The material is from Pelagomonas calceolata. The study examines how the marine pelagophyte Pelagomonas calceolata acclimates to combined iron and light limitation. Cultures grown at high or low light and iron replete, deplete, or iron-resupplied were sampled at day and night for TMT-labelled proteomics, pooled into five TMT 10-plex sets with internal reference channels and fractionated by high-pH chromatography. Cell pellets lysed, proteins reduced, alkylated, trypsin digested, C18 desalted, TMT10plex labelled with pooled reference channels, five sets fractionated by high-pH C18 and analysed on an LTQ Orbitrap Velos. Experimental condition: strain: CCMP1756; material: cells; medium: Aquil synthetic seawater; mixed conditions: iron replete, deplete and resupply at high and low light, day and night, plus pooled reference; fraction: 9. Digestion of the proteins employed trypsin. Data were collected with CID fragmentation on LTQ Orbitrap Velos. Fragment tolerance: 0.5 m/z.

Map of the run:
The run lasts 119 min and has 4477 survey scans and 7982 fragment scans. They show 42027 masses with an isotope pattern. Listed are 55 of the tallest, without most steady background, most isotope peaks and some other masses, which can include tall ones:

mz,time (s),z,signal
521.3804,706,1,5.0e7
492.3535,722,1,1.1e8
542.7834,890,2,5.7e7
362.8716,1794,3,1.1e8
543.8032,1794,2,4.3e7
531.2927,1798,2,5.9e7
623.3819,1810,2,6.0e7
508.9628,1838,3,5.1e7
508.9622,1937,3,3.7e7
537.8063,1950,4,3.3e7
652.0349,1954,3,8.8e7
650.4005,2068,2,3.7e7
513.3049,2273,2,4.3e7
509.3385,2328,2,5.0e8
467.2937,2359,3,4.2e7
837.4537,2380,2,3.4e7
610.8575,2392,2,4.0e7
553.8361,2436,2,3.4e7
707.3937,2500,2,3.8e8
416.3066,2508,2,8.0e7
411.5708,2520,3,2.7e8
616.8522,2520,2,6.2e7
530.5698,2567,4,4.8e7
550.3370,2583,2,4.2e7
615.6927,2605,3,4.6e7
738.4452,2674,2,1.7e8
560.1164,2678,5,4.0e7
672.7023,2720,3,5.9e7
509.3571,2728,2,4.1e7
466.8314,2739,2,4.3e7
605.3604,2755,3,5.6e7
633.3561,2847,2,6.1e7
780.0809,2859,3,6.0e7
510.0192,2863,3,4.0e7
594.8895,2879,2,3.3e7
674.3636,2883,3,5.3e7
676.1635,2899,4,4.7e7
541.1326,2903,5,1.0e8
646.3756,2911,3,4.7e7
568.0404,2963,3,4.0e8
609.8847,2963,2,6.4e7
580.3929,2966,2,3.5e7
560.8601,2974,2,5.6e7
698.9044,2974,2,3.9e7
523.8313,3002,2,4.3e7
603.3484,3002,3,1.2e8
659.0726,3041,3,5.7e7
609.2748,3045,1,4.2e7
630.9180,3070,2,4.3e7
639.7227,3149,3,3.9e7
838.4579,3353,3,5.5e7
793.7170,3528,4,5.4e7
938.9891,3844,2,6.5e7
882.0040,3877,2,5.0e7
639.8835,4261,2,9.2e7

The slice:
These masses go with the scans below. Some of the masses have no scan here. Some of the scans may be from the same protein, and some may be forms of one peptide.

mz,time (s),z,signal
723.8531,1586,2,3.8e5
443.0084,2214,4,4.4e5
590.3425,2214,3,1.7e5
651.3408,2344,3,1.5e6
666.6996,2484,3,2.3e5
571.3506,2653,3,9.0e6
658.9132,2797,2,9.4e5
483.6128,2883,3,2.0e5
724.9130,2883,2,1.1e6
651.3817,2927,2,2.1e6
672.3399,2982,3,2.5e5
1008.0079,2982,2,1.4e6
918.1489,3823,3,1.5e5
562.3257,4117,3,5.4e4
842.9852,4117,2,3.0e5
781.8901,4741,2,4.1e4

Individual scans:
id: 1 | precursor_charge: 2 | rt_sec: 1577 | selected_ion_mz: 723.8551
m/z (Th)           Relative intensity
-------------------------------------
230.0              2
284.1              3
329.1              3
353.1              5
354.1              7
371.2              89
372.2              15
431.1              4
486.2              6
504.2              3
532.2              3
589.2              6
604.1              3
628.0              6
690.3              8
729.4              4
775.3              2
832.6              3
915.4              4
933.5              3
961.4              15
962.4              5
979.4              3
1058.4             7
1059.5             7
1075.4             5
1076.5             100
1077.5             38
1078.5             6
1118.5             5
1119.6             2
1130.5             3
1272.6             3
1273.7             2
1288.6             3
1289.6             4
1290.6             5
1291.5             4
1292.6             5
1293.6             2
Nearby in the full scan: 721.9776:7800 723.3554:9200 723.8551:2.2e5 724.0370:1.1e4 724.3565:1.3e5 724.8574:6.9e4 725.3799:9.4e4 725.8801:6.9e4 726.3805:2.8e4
Fragment assignments: 371.2 y3 +PVR, 486.2 y4 +D, 729.4 y7 +GGE, 915.4 y9 +GE, 1130.5 y11 +NT, 431.1 b2 +(tmt)-SN, 532.2 b3 +T, 589.2 b4 +G, 775.3 b6 +EG, 961.4 b8 +GE, 1076.5 b9 +D, 1272.6 b11 +PV, 353.1 y3-H2O, 354.1 y3-NH3, 1058.4 b9-H2O, 504.2 a3, 690.3 a5, 933.5 a8, 372.2 y3 M+1, 962.4 b8 M+1, 1077.5 b9 M+1, 1273.7 b11 M+1
Best candidate: (tmt)-SNTGEGGEDPVR
Reliability: 99%
From: glutamate synthase (ferredoxin) (PECAL_5P22300, A0A8J2SWB0)

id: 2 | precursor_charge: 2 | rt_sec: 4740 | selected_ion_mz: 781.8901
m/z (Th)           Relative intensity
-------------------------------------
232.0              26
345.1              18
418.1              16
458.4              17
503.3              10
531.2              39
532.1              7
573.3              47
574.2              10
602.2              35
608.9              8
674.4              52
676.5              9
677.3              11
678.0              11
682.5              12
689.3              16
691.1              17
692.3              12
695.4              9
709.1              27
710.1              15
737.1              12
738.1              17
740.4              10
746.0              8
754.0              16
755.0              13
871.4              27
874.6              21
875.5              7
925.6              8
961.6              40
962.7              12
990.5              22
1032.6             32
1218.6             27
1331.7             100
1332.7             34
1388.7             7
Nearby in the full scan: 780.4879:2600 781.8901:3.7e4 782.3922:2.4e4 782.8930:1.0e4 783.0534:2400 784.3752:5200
Fragment assignments: 232.0 y2 +GR, 345.1 y3 +I, 458.4 y4 +L, 573.3 y5 +D, 674.4 y6 +T, 874.6 y8 +SI, 961.6 y9 +S, 1032.6 y10 +A, 695.4 y13²⁺ +EDI, 418.1 b3 +(ac)-MED, 531.2 b4 +I, 602.2 b5 +A, 689.3 b6 +S, 990.5 b9 +SIT, 1218.6 b11 +DL, 1331.7 b12 +I, 1388.7 b13 +G, 871.4 b8-H2O, 503.3 a4, 532.1 b4 M+1, 574.2 y5 M+1, 875.5 y8 M+1, 962.7 y9 M+1, 1332.7 b12 M+1
Best candidate: (ac)-MEDIASSITDLIGR
Reliability: 99%
From: Carrier domain-containing protein (PECAL_5P17160, A0A8J2X1H2)

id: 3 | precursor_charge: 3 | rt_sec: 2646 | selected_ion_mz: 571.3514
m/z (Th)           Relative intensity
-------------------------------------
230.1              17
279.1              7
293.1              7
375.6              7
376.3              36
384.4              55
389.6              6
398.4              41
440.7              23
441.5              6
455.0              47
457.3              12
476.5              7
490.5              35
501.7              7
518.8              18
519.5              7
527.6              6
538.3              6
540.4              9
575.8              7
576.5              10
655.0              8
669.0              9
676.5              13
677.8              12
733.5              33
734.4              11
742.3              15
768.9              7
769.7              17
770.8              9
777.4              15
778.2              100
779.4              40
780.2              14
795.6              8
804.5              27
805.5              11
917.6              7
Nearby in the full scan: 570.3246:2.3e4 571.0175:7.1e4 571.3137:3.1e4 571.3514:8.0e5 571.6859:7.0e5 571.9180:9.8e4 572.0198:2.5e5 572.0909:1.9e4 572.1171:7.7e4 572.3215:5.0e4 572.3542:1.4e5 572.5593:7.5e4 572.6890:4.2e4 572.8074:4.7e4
Fragment assignments: 376.3 y1 +K(tmt), 676.5 y3 +NW, 733.5 y4 +G, 804.5 y5 +A, 917.6 y6 +I, 457.3 b2 +(tmt)-AR, 293.1 b3²⁺ +Q, 795.6 b5 +PI, 398.4 b5²⁺, 455.0 b6²⁺ +I, 490.5 b7²⁺ +A, 518.8 b8²⁺ +G, 575.8 b9²⁺ +N, 669.0 b10²⁺ +W, 734.4 y4 M+1, 805.5 y5 M+1
Best candidate: (tmt)-ARQPIIAGNWK(tmt)
Reliability: 99%
From: Triosephosphate isomerase (PCAL00307_LOCUS16106, A0A6S8WGI4)

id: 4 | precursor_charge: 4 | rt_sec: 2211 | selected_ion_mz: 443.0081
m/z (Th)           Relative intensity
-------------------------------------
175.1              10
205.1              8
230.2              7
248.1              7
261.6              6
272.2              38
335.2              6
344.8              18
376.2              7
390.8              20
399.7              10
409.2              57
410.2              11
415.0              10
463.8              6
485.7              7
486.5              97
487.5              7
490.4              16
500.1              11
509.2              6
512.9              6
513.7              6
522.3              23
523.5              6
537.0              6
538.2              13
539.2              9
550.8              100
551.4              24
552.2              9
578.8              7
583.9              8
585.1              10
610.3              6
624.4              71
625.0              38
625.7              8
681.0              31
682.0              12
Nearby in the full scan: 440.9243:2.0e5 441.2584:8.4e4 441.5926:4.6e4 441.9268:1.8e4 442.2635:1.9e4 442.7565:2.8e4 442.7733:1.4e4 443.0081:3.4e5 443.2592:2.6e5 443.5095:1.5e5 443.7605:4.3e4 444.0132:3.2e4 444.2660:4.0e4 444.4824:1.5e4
Fragment assignments: 175.1 y1 +R, 272.2 y2 +P, 409.2 y3 +H, 205.1 y3²⁺, 522.3 y4 +I, 335.2 y5²⁺ +F, 399.7 y6²⁺ +E, 344.8 b2²⁺ +(tmt)-TK(tmt), 486.5 b5²⁺ +PAD, 550.8 b6²⁺ +E, 624.4 b7²⁺ +F, 681.0 b8²⁺ +I, 500.1 b9³⁺ +H, 390.8 y6-H2O²⁺, 410.2 y3 M+1, 523.5 y4 M+1
Best candidate: (tmt)-TK(tmt)PADEFIHPR
Reliability: 99%
From: Uncharacterized protein (PECAL_3P19080, A0A8J2SGK0)

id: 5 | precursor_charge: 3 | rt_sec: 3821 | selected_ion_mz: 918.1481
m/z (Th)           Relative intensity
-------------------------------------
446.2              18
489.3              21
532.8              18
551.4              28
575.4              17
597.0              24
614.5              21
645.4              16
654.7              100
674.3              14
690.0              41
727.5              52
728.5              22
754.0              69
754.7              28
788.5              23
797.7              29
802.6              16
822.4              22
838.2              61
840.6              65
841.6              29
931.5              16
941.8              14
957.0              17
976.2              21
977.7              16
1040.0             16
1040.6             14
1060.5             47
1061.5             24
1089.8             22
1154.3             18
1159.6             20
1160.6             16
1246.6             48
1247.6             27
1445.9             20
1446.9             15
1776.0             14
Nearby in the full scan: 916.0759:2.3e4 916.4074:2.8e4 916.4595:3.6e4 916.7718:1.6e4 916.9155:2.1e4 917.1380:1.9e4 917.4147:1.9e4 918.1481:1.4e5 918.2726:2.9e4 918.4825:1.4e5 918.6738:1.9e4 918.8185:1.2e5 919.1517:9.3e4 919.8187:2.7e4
Fragment assignments: 446.2 y4, 575.4 y5 +E, 674.3 y6 +V, 931.5 y8 +EQ, 1060.5 y9 +E, 1159.6 y10 +V, 1246.6 y11 +S, 1776.0 y17, 957.0 y18²⁺ +H, 614.5 b4, 727.5 b5 +L, 840.6 b6 +I, 977.7 b7 +H, 489.3 b7²⁺, 532.8 b8²⁺ +S, 597.0 b10²⁺ +GA, 654.7 b11²⁺ +D, 690.0 b12²⁺ +A, 754.0 b13²⁺ +Q, 797.7 b14²⁺ +S, 976.2 b17²⁺ +VEE, 1040.0 b18²⁺ +Q, 1089.8 b19²⁺ +V, 1154.3 b20²⁺ +E, 788.5 b14-H2O²⁺, 838.2 b15-H2O²⁺, 728.5 b5 M+1, 841.6 b6 M+1, 1061.5 y9 M+1, 1160.6 y10 M+1, 1247.6 y11 M+1
Best candidate: (tmt)-LATVLIHSGADAQSVEEQVEAAER
Reliability: 99%
From: Mitochondrial import receptor subunit TOM70 (PECAL_1P30050, A0A8J2SF76)

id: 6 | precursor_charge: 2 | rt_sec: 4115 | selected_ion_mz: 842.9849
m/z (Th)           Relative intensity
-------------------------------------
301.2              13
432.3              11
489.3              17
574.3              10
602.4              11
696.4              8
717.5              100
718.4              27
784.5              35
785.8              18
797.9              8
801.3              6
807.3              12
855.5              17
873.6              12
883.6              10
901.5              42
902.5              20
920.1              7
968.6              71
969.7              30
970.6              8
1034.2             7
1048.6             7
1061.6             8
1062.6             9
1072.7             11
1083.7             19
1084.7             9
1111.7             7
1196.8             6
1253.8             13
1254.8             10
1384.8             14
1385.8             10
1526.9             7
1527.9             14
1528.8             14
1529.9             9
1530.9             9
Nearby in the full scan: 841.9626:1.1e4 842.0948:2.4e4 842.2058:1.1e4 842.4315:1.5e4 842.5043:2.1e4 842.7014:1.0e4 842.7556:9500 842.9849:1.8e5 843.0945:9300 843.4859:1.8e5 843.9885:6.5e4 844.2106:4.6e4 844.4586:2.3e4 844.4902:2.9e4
Fragment assignments: 574.3 y5, 784.5 y7 +PL, 855.5 y8 +A, 968.6 y9 +L, 1083.7 y10 +D, 1253.8 y12 +GL, 1384.8 y13 +M, 301.2 b1 +(tmt)-A, 432.3 b2 +M, 489.3 b3 +G, 602.4 b4 +L, 717.5 b5 +D, 901.5 b7 +LA, 1111.7 b9 +PL, 883.6 b7-H2O, 718.4 b5 M+1, 902.5 b7 M+1, 969.7 y9 M+1, 1084.7 y10 M+1, 1254.8 y12 M+1, 1385.8 y13 M+1
Best candidate: (tmt)-AMGLDLAPLLQSAR
Reliability: 99%
From: glutamate synthase (ferredoxin) (PECAL_5P22300, A0A8J2SWB0)

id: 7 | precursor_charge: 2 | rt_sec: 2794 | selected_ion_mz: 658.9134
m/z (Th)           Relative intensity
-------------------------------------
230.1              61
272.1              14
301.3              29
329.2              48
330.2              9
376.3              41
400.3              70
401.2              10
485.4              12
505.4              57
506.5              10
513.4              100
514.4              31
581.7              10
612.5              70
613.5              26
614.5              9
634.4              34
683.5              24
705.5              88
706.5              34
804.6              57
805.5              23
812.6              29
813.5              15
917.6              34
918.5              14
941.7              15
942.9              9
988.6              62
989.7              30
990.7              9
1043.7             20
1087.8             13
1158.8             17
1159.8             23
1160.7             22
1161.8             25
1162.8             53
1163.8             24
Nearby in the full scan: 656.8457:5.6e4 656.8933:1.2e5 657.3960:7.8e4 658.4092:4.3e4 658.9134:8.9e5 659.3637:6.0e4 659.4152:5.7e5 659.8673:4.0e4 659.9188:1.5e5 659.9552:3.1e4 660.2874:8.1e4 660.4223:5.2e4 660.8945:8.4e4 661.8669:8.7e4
Fragment assignments: 376.3 y1 +K(tmt), 505.4 y2 +E, 634.4 y3 +E, 705.5 y4 +A, 804.6 y5 +V, 917.6 y6 +L, 988.6 y7 +A, 329.2 b1 +(tmt)-V, 400.3 b2 +A, 513.4 b3 +L, 612.5 b4 +V, 683.5 b5 +A, 812.6 b6 +E, 941.7 b7 +E, 301.3 a1, 485.4 a3, 401.2 b2 M+1, 506.5 y2 M+1, 514.4 b3 M+1, 613.5 b4 M+1, 706.5 y4 M+1, 805.5 y5 M+1, 813.5 b6 M+1, 918.5 y6 M+1, 942.9 b7 M+1, 989.7 y7 M+1
Best candidate: (tmt)-VALVAEEK(tmt)
Reliability: 99%
From: Uncharacterized protein (PECAL_3P19080, A0A8J2SGK0)

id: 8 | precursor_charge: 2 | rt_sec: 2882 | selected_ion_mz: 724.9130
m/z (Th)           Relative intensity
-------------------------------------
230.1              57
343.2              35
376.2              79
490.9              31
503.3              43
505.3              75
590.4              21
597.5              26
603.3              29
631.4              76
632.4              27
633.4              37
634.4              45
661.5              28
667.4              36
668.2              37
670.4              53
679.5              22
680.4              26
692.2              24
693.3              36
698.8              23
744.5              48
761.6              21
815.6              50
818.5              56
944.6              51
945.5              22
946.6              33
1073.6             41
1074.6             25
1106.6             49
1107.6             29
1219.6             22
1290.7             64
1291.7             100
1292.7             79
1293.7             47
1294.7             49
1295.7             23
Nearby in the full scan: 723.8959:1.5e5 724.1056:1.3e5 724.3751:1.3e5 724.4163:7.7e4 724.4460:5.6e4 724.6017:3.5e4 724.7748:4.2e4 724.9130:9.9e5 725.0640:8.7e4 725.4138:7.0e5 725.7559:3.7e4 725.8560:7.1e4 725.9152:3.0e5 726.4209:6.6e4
Fragment assignments: 376.2 y1 +K(tmt), 505.3 y2 +E, 634.4 y3 +E, 818.5 y5 +LA, 946.6 y6 +Q, 1106.6 y7 +C(cam), 343.2 b1 +(tmt)-L, 503.3 b2 +C(cam), 631.4 b3 +Q, 744.5 b4 +L, 815.6 b5 +A, 944.6 b6 +E, 1073.6 b7 +E, 603.3 a3, 632.4 b3 M+1, 945.5 b6 M+1, 1074.6 b7 M+1, 1107.6 y7 M+1
Best candidate: (tmt)-LC(cam)QLAEEK(tmt)
Reliability: 99%
From: AAA+ ATPase domain-containing protein (PECAL_2P06730, A0A8J2SC33)

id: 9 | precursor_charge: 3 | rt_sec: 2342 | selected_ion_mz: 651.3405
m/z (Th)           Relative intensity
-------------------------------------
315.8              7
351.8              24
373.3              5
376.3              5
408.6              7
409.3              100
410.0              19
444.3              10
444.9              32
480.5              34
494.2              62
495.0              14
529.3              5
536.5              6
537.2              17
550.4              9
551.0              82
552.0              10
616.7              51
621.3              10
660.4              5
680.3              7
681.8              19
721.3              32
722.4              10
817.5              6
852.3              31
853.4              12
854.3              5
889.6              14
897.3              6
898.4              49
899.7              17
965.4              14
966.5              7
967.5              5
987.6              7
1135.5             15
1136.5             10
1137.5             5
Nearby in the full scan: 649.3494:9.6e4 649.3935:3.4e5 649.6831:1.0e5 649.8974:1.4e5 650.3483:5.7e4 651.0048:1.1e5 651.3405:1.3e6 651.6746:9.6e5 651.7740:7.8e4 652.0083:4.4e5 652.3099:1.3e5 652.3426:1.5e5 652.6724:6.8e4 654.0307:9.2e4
Fragment assignments: 376.3 y3 +NSR, 721.3 y7, 852.3 y8 +M, 965.4 y9 +L, 1135.5 y11 +AV, 351.8 b2²⁺ +(tmt)-K(tmt)D, 817.5 b3 +D, 409.3 b3²⁺, 444.9 b4²⁺ +A, 987.6 b5 +V, 494.2 b5²⁺, 551.0 b6²⁺ +L, 616.7 b7²⁺ +M, 680.3 b9²⁺ +AG, 889.6 b13²⁺, 722.4 y7 M+1, 853.4 y8 M+1, 966.5 y9 M+1, 1136.5 y11 M+1
Best candidate: (tmt)-K(tmt)DDAVLMAGC(cam)GNSR
Reliability: 99%
From: Methyltransferase type 11 domain-containing protein (PCAL00307_LOCUS2907, A0A6U1K5P8)

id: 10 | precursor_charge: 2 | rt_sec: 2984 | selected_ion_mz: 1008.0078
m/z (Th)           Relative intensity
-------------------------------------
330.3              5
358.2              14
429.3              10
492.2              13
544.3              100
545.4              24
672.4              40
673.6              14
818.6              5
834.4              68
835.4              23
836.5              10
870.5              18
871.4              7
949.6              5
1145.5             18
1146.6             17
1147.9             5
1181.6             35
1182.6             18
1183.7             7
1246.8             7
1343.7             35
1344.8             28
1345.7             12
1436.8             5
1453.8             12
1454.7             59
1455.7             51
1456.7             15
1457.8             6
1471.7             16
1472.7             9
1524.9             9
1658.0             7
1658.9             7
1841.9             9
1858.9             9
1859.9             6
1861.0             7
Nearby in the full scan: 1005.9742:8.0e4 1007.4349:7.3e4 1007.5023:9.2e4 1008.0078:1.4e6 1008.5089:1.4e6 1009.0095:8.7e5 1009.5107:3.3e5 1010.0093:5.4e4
Fragment assignments: 492.2 y4, 834.4 y7 +NVE, 1145.5 y10 +PVD, 1246.8 y11 +T, 1343.7 y12 +P, 1471.7 y13 +Q, 1658.0 y15 +AD, 358.2 b1 +(tmt)-Q, 429.3 b2 +A, 544.3 b3 +D, 672.4 b4 +Q, 870.5 b6 +PT, 1181.6 b9 +PVD, 1453.8 y13-H2O, 1454.7 y13-NH3, 949.6 b7-H2O, 330.3 a1, 545.4 b3 M+1, 835.4 y7 M+1, 871.4 b6 M+1, 1182.6 b9 M+1, 1344.8 y12 M+1, 1455.7 y13-NH3 M+1, 1472.7 y13 M+1, 1658.9 y15 M+1
Best candidate: (tmt)-QADQPTPVDNVESVMR
Reliability: 99%
From: Mitochondrial import receptor subunit TOM70 (PECAL_1P30050, A0A8J2SF76)

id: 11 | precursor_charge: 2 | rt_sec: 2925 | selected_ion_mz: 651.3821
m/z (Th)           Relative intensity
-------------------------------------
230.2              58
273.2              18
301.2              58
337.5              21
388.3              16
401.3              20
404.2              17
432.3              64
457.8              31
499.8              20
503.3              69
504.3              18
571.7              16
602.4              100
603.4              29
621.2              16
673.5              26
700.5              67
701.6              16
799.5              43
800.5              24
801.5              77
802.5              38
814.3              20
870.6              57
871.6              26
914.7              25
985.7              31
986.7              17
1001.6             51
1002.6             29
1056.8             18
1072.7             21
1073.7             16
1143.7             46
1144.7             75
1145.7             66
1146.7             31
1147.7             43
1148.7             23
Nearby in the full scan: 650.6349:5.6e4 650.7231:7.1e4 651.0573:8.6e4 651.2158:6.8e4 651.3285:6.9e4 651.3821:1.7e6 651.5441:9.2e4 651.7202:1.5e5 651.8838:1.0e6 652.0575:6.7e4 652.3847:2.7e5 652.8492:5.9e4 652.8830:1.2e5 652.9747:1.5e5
Fragment assignments: 388.3 y4, 700.5 y7 +AQL, 799.5 y8 +V, 870.6 y9 +A, 1001.6 y10 +M, 301.2 b1 +(tmt)-A, 432.3 b2 +M, 503.3 b3 +A, 602.4 b4 +V, 673.5 b5 +A, 801.5 b6 +Q, 914.7 b7 +L, 985.7 b8 +A, 1056.8 b9 +A, 273.2 a1, 404.2 a2, 504.3 b3 M+1, 603.4 b4 M+1, 701.6 y7 M+1, 800.5 y8 M+1, 802.5 b6 M+1, 871.6 y9 M+1, 986.7 b8 M+1, 1002.6 y10 M+1
Best candidate: (tmt)-AMAVAQLAAAR
Reliability: 99%
From: Mitochondrial import receptor subunit TOM70 (PECAL_1P30050, A0A8J2SF76)

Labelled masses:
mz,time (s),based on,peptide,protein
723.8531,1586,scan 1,(tmt)-SNTGEGGEDPVR,glutamate synthase (ferredoxin) (A0A8J2SWB0)
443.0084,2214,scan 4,(tmt)-TK(tmt)PADEFIHPR,Uncharacterized protein (A0A8J2SGK0)
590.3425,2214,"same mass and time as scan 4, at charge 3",(tmt)-TK(tmt)PADEFIHPR,Uncharacterized protein (A0A8J2SGK0)
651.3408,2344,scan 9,(tmt)-K(tmt)DDAVLMAGC(cam)GNSR,Methyltransferase type 11 domain-containing protein (A0A6U1K5P8)
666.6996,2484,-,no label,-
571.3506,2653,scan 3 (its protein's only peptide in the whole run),(tmt)-ARQPIIAGNWK(tmt),Triosephosphate isomerase (A0A6S8WGI4) (rests on one peptide)
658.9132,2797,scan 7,(tmt)-VALVAEEK(tmt),Uncharacterized protein (A0A8J2SGK0)
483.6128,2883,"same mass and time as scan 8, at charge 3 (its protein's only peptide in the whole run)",(tmt)-LC(cam)QLAEEK(tmt),AAA+ ATPase domain-containing protein (A0A8J2SC33) (rests on one peptide)
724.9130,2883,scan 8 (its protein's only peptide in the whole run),(tmt)-LC(cam)QLAEEK(tmt),AAA+ ATPase domain-containing protein (A0A8J2SC33) (rests on one peptide)
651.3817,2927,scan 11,(tmt)-AMAVAQLAAAR,Mitochondrial import receptor subunit TOM70 (A0A8J2SF76)
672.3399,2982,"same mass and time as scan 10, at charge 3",(tmt)-QADQPTPVDNVESVMR,Mitochondrial import receptor subunit TOM70 (A0A8J2SF76)
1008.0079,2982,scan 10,(tmt)-QADQPTPVDNVESVMR,Mitochondrial import receptor subunit TOM70 (A0A8J2SF76)
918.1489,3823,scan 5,(tmt)-LATVLIHSGADAQSVEEQVEAAER,Mitochondrial import receptor subunit TOM70 (A0A8J2SF76)
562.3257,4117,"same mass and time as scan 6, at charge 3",(tmt)-AMGLDLAPLLQSAR,glutamate synthase (ferredoxin) (A0A8J2SWB0)
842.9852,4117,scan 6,(tmt)-AMGLDLAPLLQSAR,glutamate synthase (ferredoxin) (A0A8J2SWB0)
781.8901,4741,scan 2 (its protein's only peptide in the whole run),(ac)-MEDIASSITDLIGR,Carrier domain-containing protein (A0A8J2X1H2) (rests on one peptide)

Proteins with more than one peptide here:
- Scans 1 and 6: 2 peptides of glutamate synthase (ferredoxin) (PECAL_5P22300, A0A8J2SWB0). These scans cover residues 1034-1045 and 1332-1345 of its 1644 residues.
- Scans 4 and 7: 2 peptides of Uncharacterized protein (PECAL_3P19080, A0A8J2SGK0). These scans cover residues 13-23 and 269-276 of its 471 residues.
- Scans 5, 10 and 11: 3 peptides of Mitochondrial import receptor subunit TOM70 (PECAL_1P30050, A0A8J2SF76). These scans cover residues 184-199, 428-451 and 575-585 of its 594 residues.